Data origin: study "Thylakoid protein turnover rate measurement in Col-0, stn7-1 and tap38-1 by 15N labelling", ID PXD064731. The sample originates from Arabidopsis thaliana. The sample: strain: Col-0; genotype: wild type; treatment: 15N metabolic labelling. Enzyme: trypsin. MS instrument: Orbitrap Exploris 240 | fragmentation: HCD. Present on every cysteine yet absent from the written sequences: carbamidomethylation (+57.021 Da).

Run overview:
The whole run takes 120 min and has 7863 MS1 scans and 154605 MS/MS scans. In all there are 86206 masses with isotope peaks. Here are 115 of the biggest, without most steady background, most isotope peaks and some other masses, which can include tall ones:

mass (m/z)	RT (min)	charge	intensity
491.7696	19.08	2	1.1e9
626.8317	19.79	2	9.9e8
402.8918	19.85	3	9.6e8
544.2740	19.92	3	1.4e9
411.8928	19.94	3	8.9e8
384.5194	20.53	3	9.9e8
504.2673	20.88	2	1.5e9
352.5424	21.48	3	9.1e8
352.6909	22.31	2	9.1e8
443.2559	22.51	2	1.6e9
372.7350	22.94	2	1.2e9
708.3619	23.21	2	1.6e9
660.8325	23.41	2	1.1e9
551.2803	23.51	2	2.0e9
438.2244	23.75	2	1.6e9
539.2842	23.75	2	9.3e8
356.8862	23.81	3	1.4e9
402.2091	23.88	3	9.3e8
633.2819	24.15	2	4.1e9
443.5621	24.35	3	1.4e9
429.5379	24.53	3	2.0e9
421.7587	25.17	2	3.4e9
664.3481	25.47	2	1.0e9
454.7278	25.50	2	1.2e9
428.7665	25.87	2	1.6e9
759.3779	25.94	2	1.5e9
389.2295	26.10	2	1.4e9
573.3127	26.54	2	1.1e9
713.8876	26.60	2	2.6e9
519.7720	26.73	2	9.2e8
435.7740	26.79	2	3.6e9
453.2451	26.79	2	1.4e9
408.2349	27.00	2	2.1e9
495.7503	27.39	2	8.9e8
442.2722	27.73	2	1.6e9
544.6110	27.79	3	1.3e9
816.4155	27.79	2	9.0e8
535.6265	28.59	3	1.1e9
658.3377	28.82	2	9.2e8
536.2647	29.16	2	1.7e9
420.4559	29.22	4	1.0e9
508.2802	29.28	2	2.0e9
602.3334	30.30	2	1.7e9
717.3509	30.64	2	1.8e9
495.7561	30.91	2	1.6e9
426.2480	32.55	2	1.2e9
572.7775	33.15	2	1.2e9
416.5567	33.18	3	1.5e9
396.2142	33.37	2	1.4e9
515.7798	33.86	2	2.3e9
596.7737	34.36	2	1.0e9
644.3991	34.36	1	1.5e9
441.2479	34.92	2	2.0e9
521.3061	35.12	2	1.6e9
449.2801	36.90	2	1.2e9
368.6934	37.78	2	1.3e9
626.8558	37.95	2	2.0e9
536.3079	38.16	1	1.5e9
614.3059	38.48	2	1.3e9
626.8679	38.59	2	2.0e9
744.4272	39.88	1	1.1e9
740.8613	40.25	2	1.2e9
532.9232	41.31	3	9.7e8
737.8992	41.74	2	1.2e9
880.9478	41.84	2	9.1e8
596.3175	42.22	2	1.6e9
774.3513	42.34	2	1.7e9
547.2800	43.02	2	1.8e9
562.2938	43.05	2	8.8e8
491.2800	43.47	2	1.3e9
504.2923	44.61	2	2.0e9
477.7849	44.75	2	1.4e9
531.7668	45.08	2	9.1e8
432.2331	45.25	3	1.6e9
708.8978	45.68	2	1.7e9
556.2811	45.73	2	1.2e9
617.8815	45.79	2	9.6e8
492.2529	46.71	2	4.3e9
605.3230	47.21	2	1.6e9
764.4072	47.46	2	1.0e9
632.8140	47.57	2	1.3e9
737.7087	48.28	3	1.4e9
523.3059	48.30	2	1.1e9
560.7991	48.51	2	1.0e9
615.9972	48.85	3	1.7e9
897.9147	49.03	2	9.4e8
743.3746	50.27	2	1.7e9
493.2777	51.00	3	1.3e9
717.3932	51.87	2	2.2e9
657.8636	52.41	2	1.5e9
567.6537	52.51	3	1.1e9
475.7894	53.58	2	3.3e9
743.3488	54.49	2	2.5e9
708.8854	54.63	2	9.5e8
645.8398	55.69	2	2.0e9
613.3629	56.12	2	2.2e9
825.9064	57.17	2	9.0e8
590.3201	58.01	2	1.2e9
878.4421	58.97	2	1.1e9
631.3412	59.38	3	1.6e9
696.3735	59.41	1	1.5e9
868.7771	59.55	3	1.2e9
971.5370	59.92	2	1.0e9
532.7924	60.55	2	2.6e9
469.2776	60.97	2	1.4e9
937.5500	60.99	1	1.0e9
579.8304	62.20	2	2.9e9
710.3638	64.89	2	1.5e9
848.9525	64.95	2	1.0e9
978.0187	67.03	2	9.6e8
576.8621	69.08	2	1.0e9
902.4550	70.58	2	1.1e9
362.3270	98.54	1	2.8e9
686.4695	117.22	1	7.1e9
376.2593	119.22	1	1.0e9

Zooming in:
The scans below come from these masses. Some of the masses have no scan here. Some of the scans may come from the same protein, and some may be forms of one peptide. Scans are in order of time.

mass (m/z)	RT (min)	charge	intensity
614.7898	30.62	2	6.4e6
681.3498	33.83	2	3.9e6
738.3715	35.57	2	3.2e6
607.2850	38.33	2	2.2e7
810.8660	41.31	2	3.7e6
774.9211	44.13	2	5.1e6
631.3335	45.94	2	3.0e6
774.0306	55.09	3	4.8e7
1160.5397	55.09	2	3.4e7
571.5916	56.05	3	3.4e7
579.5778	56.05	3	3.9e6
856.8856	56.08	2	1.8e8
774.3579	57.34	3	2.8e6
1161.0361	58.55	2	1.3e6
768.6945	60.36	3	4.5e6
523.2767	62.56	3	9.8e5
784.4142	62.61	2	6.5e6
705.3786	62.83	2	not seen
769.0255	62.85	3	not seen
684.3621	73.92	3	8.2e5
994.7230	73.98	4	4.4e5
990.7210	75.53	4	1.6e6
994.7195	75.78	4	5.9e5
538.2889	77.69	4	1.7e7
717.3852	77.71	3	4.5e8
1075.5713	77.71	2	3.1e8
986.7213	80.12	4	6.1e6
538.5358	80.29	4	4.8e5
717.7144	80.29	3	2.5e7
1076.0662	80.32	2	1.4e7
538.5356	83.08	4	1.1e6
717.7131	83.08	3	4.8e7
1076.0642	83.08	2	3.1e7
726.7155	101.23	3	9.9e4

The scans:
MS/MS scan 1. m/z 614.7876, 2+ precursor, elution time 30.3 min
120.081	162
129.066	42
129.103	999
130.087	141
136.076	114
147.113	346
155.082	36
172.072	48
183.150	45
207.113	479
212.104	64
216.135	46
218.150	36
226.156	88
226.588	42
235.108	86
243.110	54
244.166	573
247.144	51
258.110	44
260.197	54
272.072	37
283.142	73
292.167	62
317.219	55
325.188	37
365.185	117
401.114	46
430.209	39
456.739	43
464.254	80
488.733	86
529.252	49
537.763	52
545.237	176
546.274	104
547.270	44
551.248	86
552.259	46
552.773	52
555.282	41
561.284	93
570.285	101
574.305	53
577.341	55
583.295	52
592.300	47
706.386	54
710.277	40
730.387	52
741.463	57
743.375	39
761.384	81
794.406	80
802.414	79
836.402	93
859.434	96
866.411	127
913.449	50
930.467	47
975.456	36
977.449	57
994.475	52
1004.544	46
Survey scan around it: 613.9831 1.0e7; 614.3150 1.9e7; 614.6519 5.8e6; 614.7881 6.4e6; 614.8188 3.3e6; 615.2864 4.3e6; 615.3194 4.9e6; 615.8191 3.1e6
Ions assigned: Imm-F = 120.081, y(1)-H2O+ = 129.103, y(1)-NH3+ = 130.087, y(1)+ = 147.113, a(2)+ = 207.113, y(2)+ = 218.150, b(2)+ = 235.108, y(3)+ = 365.185, y(4)+ = 464.254, y(8)-H2O++ = 488.733, y(5)+ = 577.341, y(6)+ = 706.386, y(7)-CH4SO+ = 802.414, y(7)+ = 866.411, y(8)-CH4SO+ = 930.467, y(8)-NH3+ = 977.449, y(8)+ = 994.475
Peptide call: SFQCELVM[Oxidation]AK, near certain, 99%

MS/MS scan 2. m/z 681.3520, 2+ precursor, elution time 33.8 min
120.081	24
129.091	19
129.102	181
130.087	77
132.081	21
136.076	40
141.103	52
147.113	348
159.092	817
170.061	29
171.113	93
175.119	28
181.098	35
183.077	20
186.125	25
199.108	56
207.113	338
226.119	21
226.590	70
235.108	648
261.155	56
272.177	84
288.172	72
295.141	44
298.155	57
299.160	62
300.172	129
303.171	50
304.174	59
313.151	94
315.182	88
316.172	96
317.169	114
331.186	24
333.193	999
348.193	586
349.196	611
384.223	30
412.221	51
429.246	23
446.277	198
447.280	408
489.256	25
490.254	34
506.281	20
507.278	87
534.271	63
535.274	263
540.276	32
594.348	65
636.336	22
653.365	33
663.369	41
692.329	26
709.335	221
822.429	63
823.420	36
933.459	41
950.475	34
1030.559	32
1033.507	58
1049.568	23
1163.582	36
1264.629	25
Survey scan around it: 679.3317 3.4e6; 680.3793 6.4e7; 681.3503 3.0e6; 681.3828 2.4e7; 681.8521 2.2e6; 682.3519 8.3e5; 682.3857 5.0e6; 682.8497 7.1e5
Ions assigned: y(1)-H2O+ = 129.102, y(1)-NH3+ = 130.087, Imm-Y = 136.076, y(1)+ = 147.113, a(2)+ = 171.113, b(2)-H2O+ = 181.098, b(2)+ = 199.108, y(2)+ = 261.155, b(3)-H2O+ = 295.141, b(3)+ = 313.151, a(4)+ = 384.223, b(4)+ = 412.221, b(5)+ = 540.276, b(6)-NH3+ = 636.336, b(6)+ = 653.365, y(6)+ = 709.335, y(7)+ = 822.429, y(8)-NH3+ = 933.459, y(8)+ = 950.475, y(10)+ = 1163.582, y(11)+ = 1264.629
Peptide call: PTNVQLPGMYNK, near certain, 99%

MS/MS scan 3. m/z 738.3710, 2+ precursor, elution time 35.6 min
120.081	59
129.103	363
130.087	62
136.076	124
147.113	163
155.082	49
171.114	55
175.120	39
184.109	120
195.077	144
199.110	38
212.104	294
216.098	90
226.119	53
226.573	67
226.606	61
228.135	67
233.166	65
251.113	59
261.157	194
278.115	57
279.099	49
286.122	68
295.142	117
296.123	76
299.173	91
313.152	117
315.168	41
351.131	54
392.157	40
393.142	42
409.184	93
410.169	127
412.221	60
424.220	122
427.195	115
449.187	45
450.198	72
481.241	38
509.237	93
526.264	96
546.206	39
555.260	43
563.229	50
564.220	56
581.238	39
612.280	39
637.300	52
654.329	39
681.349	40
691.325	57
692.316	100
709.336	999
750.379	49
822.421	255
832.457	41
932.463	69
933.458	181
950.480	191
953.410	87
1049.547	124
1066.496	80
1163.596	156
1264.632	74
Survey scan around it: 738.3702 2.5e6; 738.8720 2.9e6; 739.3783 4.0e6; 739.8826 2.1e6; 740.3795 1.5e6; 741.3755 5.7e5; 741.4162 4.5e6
Relative to scan 2, this peptide measures about 114.04 Da heavier. The peaks in common include that scan's y(1)+, y(2)+, y(6)+, y(7)+, y(8)+, y(10)+ and y(11)+. Shifted by that mass: scan 2's b(2)+ to 313.152 (b(3)+ here), b(3)+ to 427.195 (b(4)+ here), b(4)+ to 526.264 (b(5)+ here).
Ions assigned: y(1)-H2O+ = 129.103, y(1)-NH3+ = 130.087, Imm-Y = 136.076, y(1)+ = 147.113, int PG = 155.082, int PT-CO = 171.114, a(2)+ = 184.109, b(2)-NH3+ = 195.077, int PT = 199.110, b(2)+ = 212.104, int TN = 216.098, int VQ = 228.135, y(2)+ = 261.157, int YN = 278.115, int PGM = 286.122, b(3)-H2O+ = 295.142, b(3)-NH3+ = 296.123, b(3)+ = 313.152, int TNV = 315.168, b(4)-H2O+ = 409.184, b(4)-NH3+ = 410.169, int PTNV = 412.221, y(3)+ = 424.220, b(4)+ = 427.195, int PGMY = 449.187, b(5)-NH3+ = 509.237, b(5)+ = 526.264, y(4)+ = 555.260, int PGMYN = 563.229, y(5)+ = 612.280, b(6)-NH3+ = 637.300, y(12)++ = 681.349, y(6)-NH3+ = 692.316, y(6)+ = 709.336, b(7)-NH3+ = 750.379, y(7)+ = 822.421, y(8)-NH3+ = 933.458, y(8)+ = 950.480, y(9)+ = 1049.547, y(10)+ = 1163.596, y(11)+ = 1264.632
Peptide call: NPTNVQLPGMYNK, near certain, 99%

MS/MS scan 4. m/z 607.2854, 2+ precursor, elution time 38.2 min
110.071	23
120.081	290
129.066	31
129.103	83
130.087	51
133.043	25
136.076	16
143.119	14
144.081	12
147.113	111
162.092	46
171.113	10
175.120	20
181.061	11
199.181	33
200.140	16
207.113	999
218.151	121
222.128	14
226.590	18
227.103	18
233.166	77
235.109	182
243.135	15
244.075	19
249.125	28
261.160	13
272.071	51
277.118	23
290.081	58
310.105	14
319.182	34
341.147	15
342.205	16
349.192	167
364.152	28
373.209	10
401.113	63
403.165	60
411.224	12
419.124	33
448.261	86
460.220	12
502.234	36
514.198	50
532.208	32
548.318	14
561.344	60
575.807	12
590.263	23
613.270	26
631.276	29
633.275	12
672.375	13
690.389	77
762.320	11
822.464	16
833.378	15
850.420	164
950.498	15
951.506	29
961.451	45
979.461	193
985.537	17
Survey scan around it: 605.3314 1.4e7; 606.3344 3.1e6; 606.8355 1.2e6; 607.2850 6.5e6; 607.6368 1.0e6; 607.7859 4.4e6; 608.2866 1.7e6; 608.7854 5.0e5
Against scan 1, this peptide measures about 15.00 Da lighter. Recurring here: scan 1's b(2)+, y(1)+ and y(2)+. Moved by the same mass: that scan's y(8)+ to 979.461.
Ions assigned: Imm-F = 120.081, y(1)-H2O+ = 129.103, y(1)-NH3+ = 130.087, Imm-C(cam) = 133.043, y(1)+ = 147.113, y(2)-H2O+ = 200.140, a(2)+ = 207.113, y(2)+ = 218.151, b(2)+ = 235.109, int EL = 243.135, int FQ[Deamidated]-CO = 249.125, int FQ[Deamidated] = 277.118, int Q[Deamidated]C = 290.081, int ELV = 342.205, y(3)+ = 349.192, b(3)+ = 364.152, int Q[Deamidated]CE-H2O = 401.113, int CEL = 403.165, int Q[Deamidated]CE = 419.124, y(4)+ = 448.261, int CELV = 502.234, int Q[Deamidated]CEL = 532.208, y(5)+ = 561.344, y(6)-H2O+ = 672.375, y(6)+ = 690.389, y(7)+ = 850.420, y(8)-H2O+ = 961.451, y(8)+ = 979.461
Peptide call: SFQ[Deamidated]CELVMAK, near certain, 99%

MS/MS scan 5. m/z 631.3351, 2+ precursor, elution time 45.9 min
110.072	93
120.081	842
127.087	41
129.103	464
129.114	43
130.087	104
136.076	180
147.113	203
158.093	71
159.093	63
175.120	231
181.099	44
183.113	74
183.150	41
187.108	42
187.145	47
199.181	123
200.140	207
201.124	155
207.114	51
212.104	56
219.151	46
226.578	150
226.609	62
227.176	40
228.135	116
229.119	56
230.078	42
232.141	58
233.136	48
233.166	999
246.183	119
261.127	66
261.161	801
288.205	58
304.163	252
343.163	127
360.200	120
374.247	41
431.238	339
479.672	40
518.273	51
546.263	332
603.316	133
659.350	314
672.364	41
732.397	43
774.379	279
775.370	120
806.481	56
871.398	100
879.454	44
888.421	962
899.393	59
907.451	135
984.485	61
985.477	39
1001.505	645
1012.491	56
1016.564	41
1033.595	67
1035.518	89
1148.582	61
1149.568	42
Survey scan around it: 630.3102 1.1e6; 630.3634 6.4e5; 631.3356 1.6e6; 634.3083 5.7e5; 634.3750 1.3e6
Ions assigned: Imm-F = 120.081, Imm-R = 129.114, y(1)-NH3+ = 158.093, y(1)+ = 175.120, int IN-CO = 200.140, int DL-CO = 201.124, int IN = 228.135, int DL = 229.119, int ND = 230.078, y(2)+ = 232.141, a(2)+ = 233.166, b(2)+ = 261.161, int IND = 343.163, y(4)+ = 360.200, b(3)+ = 374.247, y(5)+ = 431.238, y(6)+ = 546.263, b(5)+ = 603.316, y(7)+ = 659.350, y(8)+ = 774.379, y(9)-NH3+ = 871.398, y(9)+ = 888.421, y(10)-NH3+ = 984.485, y(10)+ = 1001.505, y(11)+ = 1148.582
Peptide call: LFINDLDAGAGR, near certain, 99%

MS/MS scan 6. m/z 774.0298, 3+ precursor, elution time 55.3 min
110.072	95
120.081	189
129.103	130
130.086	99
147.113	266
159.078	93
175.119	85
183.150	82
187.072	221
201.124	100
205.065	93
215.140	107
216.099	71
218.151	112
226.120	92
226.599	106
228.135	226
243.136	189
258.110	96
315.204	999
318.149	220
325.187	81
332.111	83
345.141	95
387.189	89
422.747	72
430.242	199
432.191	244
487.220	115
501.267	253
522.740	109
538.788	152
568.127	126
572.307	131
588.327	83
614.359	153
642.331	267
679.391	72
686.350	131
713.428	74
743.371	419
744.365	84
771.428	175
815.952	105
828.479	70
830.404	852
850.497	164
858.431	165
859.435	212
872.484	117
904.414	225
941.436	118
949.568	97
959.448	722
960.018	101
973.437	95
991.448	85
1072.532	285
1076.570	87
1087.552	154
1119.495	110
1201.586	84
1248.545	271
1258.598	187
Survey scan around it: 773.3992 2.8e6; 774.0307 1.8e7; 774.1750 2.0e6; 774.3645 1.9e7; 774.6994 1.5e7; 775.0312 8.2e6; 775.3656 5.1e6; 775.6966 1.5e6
Ions assigned: y(1)-H2O+ = 129.103, y(1)-NH3+ = 130.086, y(1)+ = 147.113, int SA = 159.078, int GE = 187.072, y(2)-NH3+ = 201.124, b(2)+ = 205.065, int EL-CO = 215.140, int SAG = 216.099, y(2)+ = 218.151, int IN = 228.135, int EL = 243.136, int AGE = 258.110, y(3)+ = 315.204, b(3)+ = 318.149, int INP = 325.187, int SAGE = 345.141, int LESG = 387.189, b(4)+ = 432.191, y(5)+ = 501.267, y(6)+ = 572.307, b(6)+ = 642.331, y(7)+ = 686.350, y(8)+ = 743.371, y(9)+ = 830.404, b(8)+ = 904.414, y(10)-H2O+ = 941.436, y(10)+ = 959.448, b(9)-H2O+ = 973.437, b(9)+ = 991.448, y(11)+ = 1072.532, b(11)+ = 1119.495, y(12)+ = 1201.586, b(12)+ = 1248.545, y(13)+ = 1258.598
Peptide call: M[Oxidation]GINPIMMSAGELESGNAGEPAK, near certain, 99%

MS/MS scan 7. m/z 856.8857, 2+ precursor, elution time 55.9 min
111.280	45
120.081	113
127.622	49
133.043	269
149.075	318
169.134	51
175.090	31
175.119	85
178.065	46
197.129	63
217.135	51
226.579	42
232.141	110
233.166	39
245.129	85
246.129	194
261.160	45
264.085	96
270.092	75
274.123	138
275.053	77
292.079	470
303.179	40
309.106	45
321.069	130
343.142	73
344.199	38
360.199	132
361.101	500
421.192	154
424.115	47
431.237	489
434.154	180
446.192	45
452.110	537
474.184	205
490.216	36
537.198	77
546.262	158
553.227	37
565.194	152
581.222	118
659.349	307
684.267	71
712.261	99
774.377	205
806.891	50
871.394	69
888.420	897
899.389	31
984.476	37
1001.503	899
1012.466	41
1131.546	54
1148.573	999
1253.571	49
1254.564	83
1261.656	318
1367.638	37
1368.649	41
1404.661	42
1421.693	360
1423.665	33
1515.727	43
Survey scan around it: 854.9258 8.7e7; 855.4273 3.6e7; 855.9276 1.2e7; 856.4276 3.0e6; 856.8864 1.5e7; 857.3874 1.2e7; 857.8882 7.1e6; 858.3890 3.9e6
Relative to scan 5, the neutral mass is about 451.10 Da heavier. The peaks in common include scan 5's y(4)+, y(5)+, y(6)+, y(7)+, y(8)+, y(9)+, y(10)+ and y(11)+. Shifted by that mass: that scan's b(2)+ to 712.261 (b(5)+ here).
Ions assigned: Imm-F = 120.081, Imm-C(cam) = 133.043, y(1)+ = 175.119, y(2)+ = 232.141, int LF-CO = 233.166, int CL-CO = 246.129, int LF = 261.160, a(2)+ = 264.085, int CL = 274.123, b(2)+ = 292.079, y(3)+ = 303.179, int CC = 321.069, y(4)+ = 360.199, int CLF = 421.192, a(3)+ = 424.115, y(5)+ = 431.237, int CCL = 434.154, b(3)+ = 452.110, a(4)+ = 537.198, y(6)+ = 546.262, b(4)+ = 565.194, int CCLF = 581.222, y(7)+ = 659.349, a(5)+ = 684.267, b(5)+ = 712.261, y(8)+ = 774.377, y(9)-NH3+ = 871.394, y(9)+ = 888.420, y(10)-NH3+ = 984.476, y(10)+ = 1001.503, y(11)-NH3+ = 1131.546, y(11)+ = 1148.573, y(12)+ = 1261.656, y(13)-NH3+ = 1404.661, y(13)+ = 1421.693
Peptide call: MCCLFINDLDAGAGR, near certain, 99%

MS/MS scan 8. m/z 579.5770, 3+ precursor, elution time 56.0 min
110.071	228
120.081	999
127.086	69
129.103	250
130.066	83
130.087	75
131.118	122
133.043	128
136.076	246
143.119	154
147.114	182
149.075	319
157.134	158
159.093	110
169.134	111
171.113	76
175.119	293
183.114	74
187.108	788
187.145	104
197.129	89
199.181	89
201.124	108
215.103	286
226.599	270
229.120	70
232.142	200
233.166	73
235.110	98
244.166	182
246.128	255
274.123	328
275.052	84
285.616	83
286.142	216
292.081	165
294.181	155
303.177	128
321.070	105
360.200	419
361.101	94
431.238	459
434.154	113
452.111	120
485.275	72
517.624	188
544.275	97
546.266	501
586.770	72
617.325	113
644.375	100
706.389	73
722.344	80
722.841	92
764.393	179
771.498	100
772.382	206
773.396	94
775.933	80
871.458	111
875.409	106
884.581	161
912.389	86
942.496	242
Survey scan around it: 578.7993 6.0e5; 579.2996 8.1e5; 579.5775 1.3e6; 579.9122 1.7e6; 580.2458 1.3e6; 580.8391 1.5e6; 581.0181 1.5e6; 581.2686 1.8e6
Against scan 7, the neutral mass is about 23.95 Da heavier. Shared peaks include scan 7's b(2)+, b(3)+, y(1)+, y(2)+, y(3)+, y(4)+ and y(5)+. Moved by the same mass: that scan's y(9)+ to 912.389.
Ions assigned: Imm-F = 120.081, Imm-C(cam) = 133.043, y(1)+ = 175.119, y(2)+ = 232.142, y(6)++ = 285.616, b(2)+ = 292.081, y(3)+ = 303.177, y(4)+ = 360.200, y(5)+ = 431.238, int CCL = 434.154, b(3)+ = 452.111, y(11)++ = 586.770, y(9)+ = 912.389
Peptide call: MCCLFINDLDAGAGR and an aluminium ion in place of three protons (+23.958 Da), position not fixed by the fragments, very likely, 90%

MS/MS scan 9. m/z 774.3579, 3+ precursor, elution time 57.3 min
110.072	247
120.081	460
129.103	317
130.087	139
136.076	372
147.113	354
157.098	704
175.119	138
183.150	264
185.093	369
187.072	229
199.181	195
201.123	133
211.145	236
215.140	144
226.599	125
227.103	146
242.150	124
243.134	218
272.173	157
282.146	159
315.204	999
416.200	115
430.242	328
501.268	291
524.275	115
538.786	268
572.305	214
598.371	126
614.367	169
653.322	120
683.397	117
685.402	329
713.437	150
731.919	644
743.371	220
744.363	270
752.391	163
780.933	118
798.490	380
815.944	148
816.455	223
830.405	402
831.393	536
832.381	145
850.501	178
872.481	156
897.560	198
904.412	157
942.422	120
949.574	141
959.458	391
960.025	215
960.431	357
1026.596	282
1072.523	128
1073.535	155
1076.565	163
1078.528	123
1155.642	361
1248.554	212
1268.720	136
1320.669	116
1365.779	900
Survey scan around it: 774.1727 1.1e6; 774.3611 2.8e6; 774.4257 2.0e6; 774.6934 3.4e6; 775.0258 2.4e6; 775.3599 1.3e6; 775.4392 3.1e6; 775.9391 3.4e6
Ions assigned: y(1)-H2O+ = 129.103, y(1)-NH3+ = 130.087, y(1)+ = 147.113, y(2)-NH3+ = 201.123, y(3)+ = 315.204, b(4)+ = 416.200, y(5)+ = 501.268, y(6)+ = 572.305, y(8)+ = 744.363, y(9)+ = 831.393, b(8)+ = 904.412, y(10)-H2O+ = 942.422, y(10)+ = 960.431, b(12)+ = 1248.554
Peptide call: MGINPIMM[Oxidation]SAGELESGN[Deamidated]AGEPAK, toss-up, 45% or MGINPIM[Oxidation]MSAGELESGN[Deamidated]AGEPAK, toss-up, 40% or none of these, long shot, 15%
The peaks do not settle the modification site.

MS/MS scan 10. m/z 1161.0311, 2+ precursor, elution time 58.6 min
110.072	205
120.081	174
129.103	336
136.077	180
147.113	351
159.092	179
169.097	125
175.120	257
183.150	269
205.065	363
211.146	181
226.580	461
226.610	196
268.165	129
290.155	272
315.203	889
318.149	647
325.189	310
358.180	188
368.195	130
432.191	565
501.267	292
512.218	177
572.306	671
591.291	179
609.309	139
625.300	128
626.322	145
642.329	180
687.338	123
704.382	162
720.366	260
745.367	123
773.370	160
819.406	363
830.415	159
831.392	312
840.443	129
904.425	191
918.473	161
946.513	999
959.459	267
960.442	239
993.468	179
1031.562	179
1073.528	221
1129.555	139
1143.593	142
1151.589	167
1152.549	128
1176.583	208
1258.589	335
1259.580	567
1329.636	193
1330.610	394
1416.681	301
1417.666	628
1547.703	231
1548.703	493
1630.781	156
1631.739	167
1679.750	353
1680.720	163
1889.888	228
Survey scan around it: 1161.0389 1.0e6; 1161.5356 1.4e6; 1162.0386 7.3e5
Relative to scan 6, this peptide measures about 0.98 Da heavier. The peaks in common include scan 6's b(3)+, b(4)+, b(6)+, b(8)+, y(1)+, y(3)+, y(5)+ and y(6)+. Shifted by that mass: that scan's y(7)+ to 687.338, y(9)+ to 831.392, y(10)+ to 960.442, y(11)+ to 1073.528, y(13)+ to 1259.580.
Ions assigned: y(1)-H2O+ = 129.103, y(1)+ = 147.113, int PA = 169.097, int PI-CO = 183.150, b(2)+ = 205.065, int PI = 211.146, a(3)+ = 290.155, y(3)+ = 315.203, b(3)+ = 318.149, int INP = 325.189, b(4)-CH4SO+ = 368.195, b(4)+ = 432.191, y(5)+ = 501.267, b(5)-NH3+ = 512.218, y(6)+ = 572.306, b(6)-NH3+ = 625.300, b(6)+ = 642.329, y(7)+ = 687.338, b(7)+ = 773.370, y(9)+ = 831.392, b(8)+ = 904.425, y(10)+ = 960.442, y(20)-H2O++ = 993.468, y(11)+ = 1073.528, y(13)+ = 1259.580, y(14)+ = 1330.610, y(15)+ = 1417.666, y(16)+ = 1548.703, y(17)+ = 1679.750, y(19)+ = 1889.888
Peptide call: M[Oxidation]GINPIMMSAGELESGN[Deamidated]AGEPAK, near certain, 98%

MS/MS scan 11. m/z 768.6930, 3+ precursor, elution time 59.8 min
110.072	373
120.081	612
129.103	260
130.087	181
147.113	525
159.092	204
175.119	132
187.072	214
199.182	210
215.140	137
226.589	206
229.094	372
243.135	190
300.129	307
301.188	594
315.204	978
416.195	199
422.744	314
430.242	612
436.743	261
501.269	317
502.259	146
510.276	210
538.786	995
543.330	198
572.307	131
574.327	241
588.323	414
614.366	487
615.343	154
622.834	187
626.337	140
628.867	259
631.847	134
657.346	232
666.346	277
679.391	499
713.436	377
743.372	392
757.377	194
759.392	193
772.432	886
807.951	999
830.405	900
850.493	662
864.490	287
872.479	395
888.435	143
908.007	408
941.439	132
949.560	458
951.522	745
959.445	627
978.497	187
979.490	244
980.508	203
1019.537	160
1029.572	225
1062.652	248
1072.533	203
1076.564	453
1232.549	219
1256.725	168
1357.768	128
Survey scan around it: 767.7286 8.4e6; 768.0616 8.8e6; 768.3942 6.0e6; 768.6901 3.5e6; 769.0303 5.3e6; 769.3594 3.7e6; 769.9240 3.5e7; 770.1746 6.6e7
Against scan 6, this peptide measures about 16.01 Da lighter. Recurring here: scan 6's y(1)+, y(3)+, y(5)+, y(6)+, y(8)+, y(9)+, y(10)+ and y(11)+. Shifted by that mass: that scan's b(12)+ to 1232.549.
Ions assigned: y(1)-H2O+ = 129.103, y(1)-NH3+ = 130.087, y(1)+ = 147.113, int GNAG = 300.129, y(3)+ = 315.204, b(4)+ = 416.195, y(5)+ = 501.269, y(6)+ = 572.307, b(6)+ = 626.337, y(8)+ = 743.372, b(7)+ = 757.377, y(9)+ = 830.405, y(10)-H2O+ = 941.439, y(10)+ = 959.445, y(11)+ = 1072.533, b(12)+ = 1232.549
Peptide call: MGINPIMMSAGELESGNAGEPAK, near certain, 99%

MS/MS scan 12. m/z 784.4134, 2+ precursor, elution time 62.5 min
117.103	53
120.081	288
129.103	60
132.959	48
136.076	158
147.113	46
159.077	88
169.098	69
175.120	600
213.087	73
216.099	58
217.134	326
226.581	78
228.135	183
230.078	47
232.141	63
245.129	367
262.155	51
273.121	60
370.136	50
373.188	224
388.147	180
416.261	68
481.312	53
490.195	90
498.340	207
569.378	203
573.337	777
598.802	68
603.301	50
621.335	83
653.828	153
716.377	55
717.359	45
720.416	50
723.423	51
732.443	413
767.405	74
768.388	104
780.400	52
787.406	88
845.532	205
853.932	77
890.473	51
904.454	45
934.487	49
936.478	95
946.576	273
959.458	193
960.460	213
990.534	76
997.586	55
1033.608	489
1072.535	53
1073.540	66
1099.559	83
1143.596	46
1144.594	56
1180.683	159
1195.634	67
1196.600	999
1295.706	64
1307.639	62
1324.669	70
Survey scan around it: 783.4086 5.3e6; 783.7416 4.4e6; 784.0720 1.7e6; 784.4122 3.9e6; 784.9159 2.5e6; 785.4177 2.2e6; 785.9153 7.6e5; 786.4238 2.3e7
Ions assigned: Imm-F = 120.081, Imm-Y = 136.076, b(2)+ = 159.077, int AP = 169.098, y(1)+ = 175.120, int ND = 230.078, b(3)+ = 273.121, b(4)-H2O+ = 370.136, b(4)+ = 388.147, y(4)-NH3+ = 481.312, y(4)+ = 498.340, y(5)+ = 569.378, y(6)+ = 732.443, y(7)+ = 845.532, y(8)+ = 946.576, y(9)+ = 1033.608, y(10)+ = 1180.683, y(11)+ = 1295.706
Peptide call: TGNDFSTLYAPLIR, near certain, 99%

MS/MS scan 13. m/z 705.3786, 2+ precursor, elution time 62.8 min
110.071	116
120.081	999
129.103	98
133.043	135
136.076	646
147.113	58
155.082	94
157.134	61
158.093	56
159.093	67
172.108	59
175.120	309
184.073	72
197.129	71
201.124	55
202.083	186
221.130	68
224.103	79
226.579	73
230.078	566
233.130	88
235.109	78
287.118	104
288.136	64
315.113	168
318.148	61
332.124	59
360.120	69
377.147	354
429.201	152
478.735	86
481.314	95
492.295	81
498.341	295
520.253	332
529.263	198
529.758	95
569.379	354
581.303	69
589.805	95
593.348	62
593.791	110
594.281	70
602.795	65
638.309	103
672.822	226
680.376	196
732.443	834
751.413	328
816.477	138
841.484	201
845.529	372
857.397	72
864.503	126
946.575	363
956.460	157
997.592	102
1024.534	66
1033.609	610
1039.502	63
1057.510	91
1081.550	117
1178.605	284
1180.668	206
Against scan 12, the neutral mass is about 158.07 Da lighter. The peaks in common include that scan's y(1)+, y(4)+, y(5)+, y(6)+, y(7)+, y(8)+, y(9)+ and y(10)+. Shifted by that mass: that scan's b(4)+ to 230.078 (b(2)+ here).
Ions assigned: Imm-F = 120.081, Imm-Y = 136.076, y(1)-NH3+ = 158.093, y(1)+ = 175.120, a(2)+ = 202.083, b(2)+ = 230.078, int FS = 235.109, b(3)-NH3+ = 360.120, b(3)+ = 377.147, y(4)-NH3+ = 481.314, y(4)+ = 498.341, y(5)+ = 569.379, y(6)+ = 732.443, y(7)+ = 845.529, y(8)+ = 946.575, y(9)+ = 1033.609, y(10)+ = 1180.668
Peptide call: NDFSTLYAPLIR, near certain, 99%

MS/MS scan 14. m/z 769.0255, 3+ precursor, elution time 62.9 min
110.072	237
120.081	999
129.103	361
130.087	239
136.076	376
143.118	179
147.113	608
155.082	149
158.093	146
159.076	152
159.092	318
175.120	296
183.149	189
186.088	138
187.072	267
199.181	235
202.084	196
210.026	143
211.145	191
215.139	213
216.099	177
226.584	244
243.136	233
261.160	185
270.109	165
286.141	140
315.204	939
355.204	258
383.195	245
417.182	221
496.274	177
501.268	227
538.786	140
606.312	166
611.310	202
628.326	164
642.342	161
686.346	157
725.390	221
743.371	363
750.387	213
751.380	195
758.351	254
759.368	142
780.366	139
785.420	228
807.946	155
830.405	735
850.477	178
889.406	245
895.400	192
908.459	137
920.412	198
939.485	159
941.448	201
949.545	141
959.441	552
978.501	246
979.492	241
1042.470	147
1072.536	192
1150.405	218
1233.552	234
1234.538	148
Relative to scan 11, this peptide measures about 1.00 Da heavier. Recurring here: scan 11's y(1)+, y(3)+, y(5)+, y(8)+, y(9)+, y(10)+ and y(11)+. Shifted by that mass: scan 11's b(4)+ to 417.182, b(12)+ to 1233.552.
Ions assigned: y(1)-H2O+ = 129.103, y(1)-NH3+ = 130.087, y(1)+ = 147.113, int SAG = 216.099, int GIN[Deamidated] = 286.141, y(3)+ = 315.204, int GIN[Deamidated]P = 383.195, b(4)+ = 417.182, y(5)+ = 501.268, y(7)+ = 686.346, y(8)+ = 743.371, b(7)+ = 758.351, y(9)+ = 830.405, b(8)+ = 889.406, y(10)-H2O+ = 941.448, y(10)+ = 959.441, y(11)+ = 1072.536, b(12)+ = 1233.552
Peptide call: MGIN[Deamidated]PIMMSAGELESGNAGEPAK, very likely, 95%

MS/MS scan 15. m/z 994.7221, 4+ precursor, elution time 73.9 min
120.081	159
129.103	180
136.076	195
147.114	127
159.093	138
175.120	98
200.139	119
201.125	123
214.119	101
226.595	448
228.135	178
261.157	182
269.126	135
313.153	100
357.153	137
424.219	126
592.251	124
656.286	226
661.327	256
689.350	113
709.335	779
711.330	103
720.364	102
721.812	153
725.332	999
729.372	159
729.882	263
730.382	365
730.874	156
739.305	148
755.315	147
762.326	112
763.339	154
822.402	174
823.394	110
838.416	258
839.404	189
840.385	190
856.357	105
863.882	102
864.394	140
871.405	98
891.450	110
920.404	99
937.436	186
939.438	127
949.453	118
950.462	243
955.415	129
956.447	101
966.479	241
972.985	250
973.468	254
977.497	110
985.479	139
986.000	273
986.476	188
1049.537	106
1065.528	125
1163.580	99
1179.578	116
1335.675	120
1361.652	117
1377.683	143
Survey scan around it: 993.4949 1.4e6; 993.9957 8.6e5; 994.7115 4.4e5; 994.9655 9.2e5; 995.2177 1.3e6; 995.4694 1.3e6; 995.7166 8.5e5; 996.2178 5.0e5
Relative to scan 3, the neutral mass is about 2500.13 Da heavier. The peaks in common include scan 3's y(1)+, y(2)+ and y(3)+.
Ions assigned: y(1)-H2O+ = 129.103, Imm-Y = 136.076, y(1)+ = 147.114, y(2)+ = 261.157, int NPT = 313.153, int NNQ = 357.153, y(3)+ = 424.219, b(6)+ = 592.251, y(12)++ = 689.350, y(6)+ = 725.332, b(7)+ = 755.315, y(7)+ = 838.416, y(15)++ = 839.404, b(8)+ = 856.357, y(8)-NH3+ = 949.453, b(9)+ = 955.415, y(8)+ = 966.479, y(9)+ = 1065.528, y(10)+ = 1179.578, y(12)+ = 1377.683
Peptide call: M[Oxidation]GGTTQYTVNNQMVNATLMNIADNPTNVQLPGM[Oxidation]YNK, very likely, 90%

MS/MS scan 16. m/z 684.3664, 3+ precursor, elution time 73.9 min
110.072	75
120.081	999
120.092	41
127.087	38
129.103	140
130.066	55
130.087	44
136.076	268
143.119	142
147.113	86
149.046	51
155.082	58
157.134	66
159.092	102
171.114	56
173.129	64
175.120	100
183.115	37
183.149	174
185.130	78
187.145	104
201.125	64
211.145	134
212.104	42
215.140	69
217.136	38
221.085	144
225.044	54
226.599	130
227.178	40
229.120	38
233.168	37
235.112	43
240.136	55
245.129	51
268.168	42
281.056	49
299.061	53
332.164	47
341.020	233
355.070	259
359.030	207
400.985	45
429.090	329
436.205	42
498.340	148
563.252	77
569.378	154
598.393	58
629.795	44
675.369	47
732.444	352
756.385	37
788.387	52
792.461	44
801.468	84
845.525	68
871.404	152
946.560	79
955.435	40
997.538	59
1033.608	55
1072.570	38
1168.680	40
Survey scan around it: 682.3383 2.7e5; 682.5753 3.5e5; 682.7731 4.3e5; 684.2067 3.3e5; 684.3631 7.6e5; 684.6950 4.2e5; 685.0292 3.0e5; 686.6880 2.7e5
Against scan 12, this peptide measures about 483.27 Da heavier. Recurring here: scan 12's y(1)+, y(4)+, y(5)+, y(6)+, y(7)+ and y(9)+. Moved by the same mass: scan 12's b(3)+ to 756.385 (b(7)+ here), b(4)+ to 871.404 (b(8)+ here).
Ions assigned: Imm-F = 120.081, Imm-Y = 136.076, y(1)+ = 175.120, a(2)+ = 183.149, int TL-CO = 187.145, b(2)+ = 211.145, int TL = 215.140, int II = 227.178, int YAP = 332.164, y(4)+ = 498.340, y(5)+ = 569.378, y(6)+ = 732.444, b(7)+ = 756.385, y(7)+ = 845.525, b(8)+ = 871.404, y(9)+ = 1033.608
Peptide call: PIICTGNDFSTLYAPLIR, near certain, 99%

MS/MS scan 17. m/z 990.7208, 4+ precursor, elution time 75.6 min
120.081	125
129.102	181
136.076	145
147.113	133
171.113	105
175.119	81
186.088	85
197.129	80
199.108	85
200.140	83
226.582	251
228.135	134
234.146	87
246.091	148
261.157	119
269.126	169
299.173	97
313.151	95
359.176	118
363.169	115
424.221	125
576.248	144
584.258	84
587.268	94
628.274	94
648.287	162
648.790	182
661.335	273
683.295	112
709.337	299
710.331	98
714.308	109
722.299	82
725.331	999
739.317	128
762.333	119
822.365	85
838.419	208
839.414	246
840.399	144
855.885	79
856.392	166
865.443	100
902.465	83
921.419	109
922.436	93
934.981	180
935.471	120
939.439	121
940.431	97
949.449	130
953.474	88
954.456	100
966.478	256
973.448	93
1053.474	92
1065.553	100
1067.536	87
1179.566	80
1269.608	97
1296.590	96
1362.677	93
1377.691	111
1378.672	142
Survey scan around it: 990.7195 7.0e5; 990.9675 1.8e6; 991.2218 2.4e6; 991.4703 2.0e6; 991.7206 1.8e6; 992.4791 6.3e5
Against scan 15, this peptide measures about 16.01 Da lighter. Recurring here: that scan's y(1)+, y(2)+, y(3)+, y(6)+, y(7)+, y(8)+, y(12)+ and y(15)++. Shifted by that mass: that scan's b(6)+ to 576.248, b(7)+ to 739.317.
Ions assigned: y(1)-H2O+ = 129.102, Imm-Y = 136.076, y(1)+ = 147.113, int PT-CO = 171.113, int NA = 186.088, int PT = 199.108, int NI-CO = 200.140, int NI = 228.135, b(3)+ = 246.091, y(2)+ = 261.157, int NIA = 299.173, int NPT = 313.151, int QMV = 359.176, y(6)++ = 363.169, y(3)+ = 424.221, b(6)+ = 576.248, y(5)+ = 628.274, y(6)-CH4SO+ = 661.335, y(6)+ = 725.331, b(7)+ = 739.317, y(7)+ = 838.419, y(15)++ = 839.414, b(9)-H2O+ = 921.419, b(9)+ = 939.439, y(8)-NH3+ = 949.449, y(8)+ = 966.478, b(10)+ = 1053.474, y(9)+ = 1065.553, y(12)+ = 1377.691
Peptide call: MGGTTQYTVNNQMVNATLMNIADNPTNVQLPGM[Oxidation]YNK, very likely, 90%

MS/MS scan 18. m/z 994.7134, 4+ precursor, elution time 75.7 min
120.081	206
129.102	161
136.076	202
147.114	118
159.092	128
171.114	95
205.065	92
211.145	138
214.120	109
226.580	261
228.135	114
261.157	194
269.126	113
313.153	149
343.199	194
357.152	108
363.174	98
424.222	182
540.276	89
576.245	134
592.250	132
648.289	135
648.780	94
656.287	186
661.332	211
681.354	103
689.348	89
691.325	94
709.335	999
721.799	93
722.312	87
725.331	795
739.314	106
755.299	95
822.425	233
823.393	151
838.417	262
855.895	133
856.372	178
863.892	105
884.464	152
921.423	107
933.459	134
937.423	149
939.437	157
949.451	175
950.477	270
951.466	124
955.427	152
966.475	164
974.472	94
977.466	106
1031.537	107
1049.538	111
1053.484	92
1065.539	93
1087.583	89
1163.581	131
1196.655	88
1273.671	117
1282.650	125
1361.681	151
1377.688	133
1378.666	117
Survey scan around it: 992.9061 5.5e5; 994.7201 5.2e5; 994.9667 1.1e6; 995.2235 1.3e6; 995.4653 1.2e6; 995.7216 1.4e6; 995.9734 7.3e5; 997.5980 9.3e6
Ions assigned: y(1)-H2O+ = 129.102, Imm-Y = 136.076, y(1)+ = 147.114, y(2)+ = 261.157, int NPT = 313.153, int NNQ = 357.152, y(6)++ = 363.174, y(3)+ = 424.222, b(6)+ = 576.245, y(6)-CH4SO+ = 661.332, y(12)++ = 689.348, y(6)+ = 725.331, b(7)+ = 739.314, y(7)+ = 838.417, b(9)-H2O+ = 921.423, b(9)+ = 939.437, y(8)-NH3+ = 949.451, y(8)+ = 966.475, b(10)+ = 1053.484, y(9)+ = 1065.539, y(12)+ = 1377.688
Peptide call: MGGTTQYTVNNQM[Oxidation]VNATLMNIADNPTNVQLPGM[Oxidation]YNK, long shot, 30% or MGGTTQYTVNNQM[Oxidation]VNATLM[Oxidation]NIADNPTNVQLPGMYNK, long shot, 25% or M[Oxidation]GGTTQYTVNNQMVNATLMNIADNPTNVQLPGM[Oxidation]YNK, long shot, 10% or MGGTTQYTVNNQMVNATLM[Oxidation]NIADNPTNVQLPGM[Oxidation]YNK, long shot, 10% or none of these, long shot, 25%
The peaks do not settle the modification site.

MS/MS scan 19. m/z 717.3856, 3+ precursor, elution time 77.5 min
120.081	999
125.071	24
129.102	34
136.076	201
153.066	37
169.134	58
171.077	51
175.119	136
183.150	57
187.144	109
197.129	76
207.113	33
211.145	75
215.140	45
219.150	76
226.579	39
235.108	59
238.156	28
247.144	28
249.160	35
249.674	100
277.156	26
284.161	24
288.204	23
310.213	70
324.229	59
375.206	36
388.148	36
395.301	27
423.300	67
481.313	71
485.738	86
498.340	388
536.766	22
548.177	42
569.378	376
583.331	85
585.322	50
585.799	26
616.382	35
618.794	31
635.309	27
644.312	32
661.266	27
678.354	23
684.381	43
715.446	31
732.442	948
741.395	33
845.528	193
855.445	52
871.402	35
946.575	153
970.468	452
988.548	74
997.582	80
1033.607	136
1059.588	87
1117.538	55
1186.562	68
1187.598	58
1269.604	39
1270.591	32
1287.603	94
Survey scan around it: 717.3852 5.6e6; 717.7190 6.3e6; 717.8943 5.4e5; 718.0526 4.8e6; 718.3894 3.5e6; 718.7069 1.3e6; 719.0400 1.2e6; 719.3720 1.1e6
Compared with scan 16, the neutral mass is about 99.06 Da heavier. Recurring here: that scan's y(1)+, y(4)+, y(5)+, y(6)+, y(7)+ and y(9)+. Moved by the same mass: scan 16's b(7)+ to 855.445 (b(8)+ here), b(8)+ to 970.468 (b(9)+ here).
Ions assigned: Imm-F = 120.081, Imm-Y = 136.076, a(2)+ = 169.134, y(1)+ = 175.119, int PI-CO = 183.150, int TL-CO = 187.144, b(2)+ = 197.129, int FS-CO = 207.113, int PI = 211.145, int TL = 215.140, int FS = 235.108, int LY-CO = 249.160, y(4)++ = 249.674, int LY = 277.156, y(2)+ = 288.204, b(3)+ = 310.213, int PII = 324.229, int TGND = 388.148, a(4)+ = 395.301, b(4)+ = 423.300, y(4)-NH3+ = 481.313, y(4)+ = 498.340, y(5)+ = 569.378, b(5)+ = 583.331, b(6)+ = 684.381, y(6)+ = 732.442, b(7)+ = 741.395, y(7)+ = 845.528, b(8)+ = 855.445, y(8)+ = 946.575, b(9)+ = 970.468, y(9)+ = 1033.607, b(10)+ = 1117.538, b(11)-H2O+ = 1186.562, b(12)-H2O+ = 1287.603
Peptide call: VPIICTGNDFSTLYAPLIR, near certain, 99%
Further peaks fit a co-eluting peptide: FVQAGSEVSALLGR/2 at m/z 717.39, with b(2)+ = 247.144, b(3)+ = 375.206, y(6)+ = 616.382, y(7)+ = 715.446, y(10)+ = 988.548, y(11)+ = 1059.588

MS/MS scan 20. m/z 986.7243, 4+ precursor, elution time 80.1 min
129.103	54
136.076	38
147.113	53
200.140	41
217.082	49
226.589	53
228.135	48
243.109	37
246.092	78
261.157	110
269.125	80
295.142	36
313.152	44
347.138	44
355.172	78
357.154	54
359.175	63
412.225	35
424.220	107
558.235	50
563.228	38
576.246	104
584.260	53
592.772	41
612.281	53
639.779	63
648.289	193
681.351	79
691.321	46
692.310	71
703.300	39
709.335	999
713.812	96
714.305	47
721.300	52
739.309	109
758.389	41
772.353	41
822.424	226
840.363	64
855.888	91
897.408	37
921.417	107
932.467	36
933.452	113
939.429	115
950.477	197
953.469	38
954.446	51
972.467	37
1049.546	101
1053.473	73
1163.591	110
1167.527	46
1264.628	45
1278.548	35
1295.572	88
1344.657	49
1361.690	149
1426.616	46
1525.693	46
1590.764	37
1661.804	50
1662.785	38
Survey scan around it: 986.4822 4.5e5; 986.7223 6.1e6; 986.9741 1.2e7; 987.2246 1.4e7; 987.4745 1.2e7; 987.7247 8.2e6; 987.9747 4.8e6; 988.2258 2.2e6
Against scan 17, this peptide measures about 15.99 Da lighter. Shared peaks include that scan's b(3)+, b(6)+, b(7)+, b(9)+, b(10)+, y(1)+, y(2)+ and y(3)+. Shifted by that mass, divided by the ion's charge: that scan's y(5)+ to 612.281, y(6)+ to 709.335, y(6)++ to 355.172, y(7)+ to 822.424, y(8)+ to 950.477.
Ions assigned: y(1)-H2O+ = 129.103, Imm-Y = 136.076, y(1)+ = 147.113, int NI-CO = 200.140, int NI = 228.135, int NQ = 243.109, b(3)+ = 246.092, y(2)+ = 261.157, int NPT-H2O = 295.142, int NPT = 313.152, b(4)+ = 347.138, y(6)++ = 355.172, int NNQ = 357.154, int QMV = 359.175, y(3)+ = 424.220, b(6)-H2O+ = 558.235, int PGMYN = 563.228, b(6)+ = 576.246, y(5)+ = 612.281, y(12)++ = 681.351, y(6)-NH3+ = 692.310, y(6)+ = 709.335, b(7)-H2O+ = 721.300, b(7)+ = 739.309, y(7)+ = 822.424, b(8)+ = 840.363, b(9)-H2O+ = 921.417, y(8)-NH3+ = 933.452, b(9)+ = 939.429, y(8)+ = 950.477, y(9)+ = 1049.546, b(10)+ = 1053.473, y(10)+ = 1163.591, b(11)+ = 1167.527, y(11)+ = 1264.628, b(12)-NH3+ = 1278.548, b(12)+ = 1295.572, y(12)-NH3+ = 1344.657, y(12)+ = 1361.690, b(13)+ = 1426.616, b(14)+ = 1525.693, y(14)+ = 1590.764, y(15)+ = 1661.804
Peptide call: MGGTTQYTVNNQMVNATLMNIADNPTNVQLPGMYNK, near certain, 99%

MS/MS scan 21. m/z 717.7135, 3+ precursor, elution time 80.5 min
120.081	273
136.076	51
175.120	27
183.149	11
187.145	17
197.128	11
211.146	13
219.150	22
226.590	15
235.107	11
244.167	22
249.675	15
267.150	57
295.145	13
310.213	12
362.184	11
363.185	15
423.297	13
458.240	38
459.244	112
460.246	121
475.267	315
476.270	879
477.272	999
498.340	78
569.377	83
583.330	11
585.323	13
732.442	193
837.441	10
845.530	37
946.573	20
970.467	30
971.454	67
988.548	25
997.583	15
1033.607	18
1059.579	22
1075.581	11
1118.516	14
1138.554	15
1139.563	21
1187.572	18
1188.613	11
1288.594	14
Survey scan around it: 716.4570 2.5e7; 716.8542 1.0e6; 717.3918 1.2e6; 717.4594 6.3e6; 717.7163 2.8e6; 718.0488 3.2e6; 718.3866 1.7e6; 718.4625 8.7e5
Against scan 19, the neutral mass is about 0.98 Da heavier. Shared peaks include scan 19's y(1)+, y(4)+, y(4)++, y(5)+, y(6)+, y(7)+, y(8)+ and y(9)+. Shifted by that mass: scan 19's b(9)+ to 971.454, b(10)+ to 1118.516.
Ions assigned: Imm-F = 120.081, Imm-Y = 136.076, y(1)+ = 175.120, b(2)+ = 197.128, y(4)++ = 249.675, b(3)+ = 310.213, b(4)+ = 423.297, y(4)+ = 498.340, y(5)+ = 569.377, b(5)+ = 583.330, y(6)+ = 732.442, y(7)+ = 845.530, y(8)+ = 946.573, b(9)+ = 971.454, y(9)+ = 1033.607, b(10)+ = 1118.516, b(12)-H2O+ = 1288.594
Peptide call: VPIICTGN[Deamidated]DFSTLYAPLIR, very likely, 90%

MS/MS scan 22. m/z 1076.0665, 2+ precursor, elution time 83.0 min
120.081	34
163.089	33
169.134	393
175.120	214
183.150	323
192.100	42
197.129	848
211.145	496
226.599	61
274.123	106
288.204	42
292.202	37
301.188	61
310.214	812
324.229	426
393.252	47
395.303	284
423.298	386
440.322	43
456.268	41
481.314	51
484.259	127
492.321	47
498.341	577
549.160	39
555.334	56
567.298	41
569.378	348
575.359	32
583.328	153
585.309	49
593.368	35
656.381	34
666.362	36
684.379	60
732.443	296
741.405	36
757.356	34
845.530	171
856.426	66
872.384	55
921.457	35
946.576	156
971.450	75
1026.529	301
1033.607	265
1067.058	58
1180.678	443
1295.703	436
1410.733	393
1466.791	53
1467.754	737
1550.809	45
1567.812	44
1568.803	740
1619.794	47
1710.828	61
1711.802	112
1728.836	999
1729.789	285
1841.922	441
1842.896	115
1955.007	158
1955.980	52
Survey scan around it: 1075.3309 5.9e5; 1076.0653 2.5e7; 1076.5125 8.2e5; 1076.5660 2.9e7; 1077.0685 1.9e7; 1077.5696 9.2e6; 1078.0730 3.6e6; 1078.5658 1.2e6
Same neutral mass as scan 21, in a different charge state, but 3 min later. Shared peaks include scan 21's b(9)+, y(1)+, y(4)+, y(5)+, y(6)+, y(7)+, y(8)+ and y(9)+.
Ions assigned: Imm-F = 120.081, a(2)+ = 169.134, y(1)+ = 175.120, int PI-CO = 183.150, b(2)+ = 197.129, int PI = 211.145, int IC = 274.123, y(2)+ = 288.204, b(3)-H2O+ = 292.202, b(3)+ = 310.214, int PII = 324.229, a(4)+ = 395.303, b(4)+ = 423.298, y(4)-NH3+ = 481.314, int PIIC = 484.259, y(4)+ = 498.341, a(5)+ = 555.334, y(5)+ = 569.378, b(5)+ = 583.328, int PIICT = 585.309, a(6)+ = 656.381, b(6)-H2O+ = 666.362, b(6)+ = 684.379, y(6)+ = 732.443, b(7)+ = 741.405, y(7)+ = 845.530, b(8)+ = 856.426, y(16)++ = 921.457, y(8)+ = 946.576, b(9)+ = 971.450, y(18)++ = 1026.529, y(9)+ = 1033.607, precursor-H2O++ = 1067.058, y(10)+ = 1180.678, y(11)+ = 1295.703, y(12)+ = 1410.733, y(13)+ = 1467.754, y(14)+ = 1568.803, y(15)-H2O+ = 1710.828, y(15)-NH3+ = 1711.802, y(15)+ = 1728.836, y(16)+ = 1841.922, y(17)+ = 1955.007
Peptide call: VPIICTGN[Deamidated]DFSTLYAPLIR, near certain, 99%

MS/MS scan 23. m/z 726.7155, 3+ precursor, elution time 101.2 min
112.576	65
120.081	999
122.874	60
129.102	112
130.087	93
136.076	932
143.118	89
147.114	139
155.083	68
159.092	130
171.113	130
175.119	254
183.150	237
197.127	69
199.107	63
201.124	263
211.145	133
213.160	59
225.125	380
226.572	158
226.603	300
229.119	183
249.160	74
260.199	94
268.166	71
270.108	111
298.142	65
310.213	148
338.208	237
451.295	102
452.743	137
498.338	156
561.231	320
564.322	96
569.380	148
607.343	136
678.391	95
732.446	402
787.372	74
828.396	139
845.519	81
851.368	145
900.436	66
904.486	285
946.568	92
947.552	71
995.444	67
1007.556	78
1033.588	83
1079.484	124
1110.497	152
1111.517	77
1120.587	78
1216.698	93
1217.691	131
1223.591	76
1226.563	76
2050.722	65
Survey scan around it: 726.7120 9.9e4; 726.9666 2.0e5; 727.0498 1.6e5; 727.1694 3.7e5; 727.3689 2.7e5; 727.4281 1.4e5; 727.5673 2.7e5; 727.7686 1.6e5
Compared with scan 19, the neutral mass is about 27.99 Da heavier. The peaks in common include that scan's y(1)+, y(4)+, y(5)+, y(6)+, y(7)+, y(8)+ and y(9)+. Shifted by that mass: scan 19's b(2)+ to 225.125, b(3)+ to 338.208, b(4)+ to 451.295.
Ions assigned: Imm-F = 120.081, Imm-Y = 136.076, y(1)+ = 175.119, int PI-CO = 183.150, a(2)+ = 197.127, int PI = 211.145, b(2)+ = 225.125, a(3)+ = 310.213, b(3)+ = 338.208, b(4)+ = 451.295, y(4)+ = 498.338, y(5)+ = 569.380, y(6)+ = 732.446, y(7)+ = 845.519, y(8)+ = 946.568, y(9)+ = 1033.588
Peptide call: [Formyl]-VPIICTGNDFSTLYAPLIR, likely, 80% or none of these, long shot, 20%

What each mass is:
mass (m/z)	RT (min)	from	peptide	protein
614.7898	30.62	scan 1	SFQCELVM[Oxidation]AK	RCA
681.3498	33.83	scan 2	PTNVQLPGMYNK	RCA
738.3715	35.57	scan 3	NPTNVQLPGMYNK	RCA
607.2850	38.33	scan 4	SFQ[Deamidated]CELVMAK	RCA
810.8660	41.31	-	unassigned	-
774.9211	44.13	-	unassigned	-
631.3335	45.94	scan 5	LFINDLDAGAGR	RCA
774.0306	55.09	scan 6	M[Oxidation]GINPIMMSAGELESGNAGEPAK	RCA
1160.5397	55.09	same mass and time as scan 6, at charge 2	M[Oxidation]GINPIMMSAGELESGNAGEPAK	RCA
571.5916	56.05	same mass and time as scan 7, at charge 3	MCCLFINDLDAGAGR	RCA
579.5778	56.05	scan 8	MCCLFINDLDAGAGR and an aluminium ion in place of three protons (+23.958 Da), position not fixed by the fragments	RCA
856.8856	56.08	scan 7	MCCLFINDLDAGAGR	RCA
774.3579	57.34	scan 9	MGINPIMM[Oxidation]SAGELESGN[Deamidated]AGEPAK (site uncertain)	RCA
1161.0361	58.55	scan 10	M[Oxidation]GINPIMMSAGELESGN[Deamidated]AGEPAK	RCA
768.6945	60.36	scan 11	MGINPIMMSAGELESGNAGEPAK	RCA
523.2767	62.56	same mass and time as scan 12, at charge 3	TGNDFSTLYAPLIR	RCA
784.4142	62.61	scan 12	TGNDFSTLYAPLIR	RCA
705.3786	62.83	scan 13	NDFSTLYAPLIR	RCA
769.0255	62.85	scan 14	MGIN[Deamidated]PIMMSAGELESGNAGEPAK	RCA
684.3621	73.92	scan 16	PIICTGNDFSTLYAPLIR	RCA
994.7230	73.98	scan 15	M[Oxidation]GGTTQYTVNNQMVNATLMNIADNPTNVQLPGM[Oxidation]YNK	RCA
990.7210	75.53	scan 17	MGGTTQYTVNNQMVNATLMNIADNPTNVQLPGM[Oxidation]YNK	RCA
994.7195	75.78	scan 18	MGGTTQYTVNNQM[Oxidation]VNATLMNIADNPTNVQLPGM[Oxidation]YNK (only a guess)	RCA, if the peptide is right
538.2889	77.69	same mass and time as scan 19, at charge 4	VPIICTGNDFSTLYAPLIR	RCA
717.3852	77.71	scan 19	VPIICTGNDFSTLYAPLIR	RCA
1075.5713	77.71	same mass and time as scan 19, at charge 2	VPIICTGNDFSTLYAPLIR	RCA
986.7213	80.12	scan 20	MGGTTQYTVNNQMVNATLMNIADNPTNVQLPGMYNK	RCA
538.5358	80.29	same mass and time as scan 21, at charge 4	VPIICTGN[Deamidated]DFSTLYAPLIR	RCA
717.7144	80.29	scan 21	VPIICTGN[Deamidated]DFSTLYAPLIR	RCA
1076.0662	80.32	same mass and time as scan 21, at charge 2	VPIICTGN[Deamidated]DFSTLYAPLIR	RCA
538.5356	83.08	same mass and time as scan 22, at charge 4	VPIICTGN[Deamidated]DFSTLYAPLIR	RCA
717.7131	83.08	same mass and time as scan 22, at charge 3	VPIICTGN[Deamidated]DFSTLYAPLIR	RCA
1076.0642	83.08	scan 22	VPIICTGN[Deamidated]DFSTLYAPLIR	RCA
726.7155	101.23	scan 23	[Formyl]-VPIICTGNDFSTLYAPLIR (uncertain)	RCA, if the peptide is right

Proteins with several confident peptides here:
- Scans 1, 2, 3, 4, 5, 6, 7, 8, 9, 10, 11, 12, 13, 14, 15, 16, 17, 19, 20, 21 and 22: 11 peptides of Ribulose bisphosphate carboxylase/oxygenase activase, chloroplastic (RCA, P10896). These scans cover residues 172-204, 222-272 and 278-296 of its 474 residues. Scans 18 and 23 may belong here too.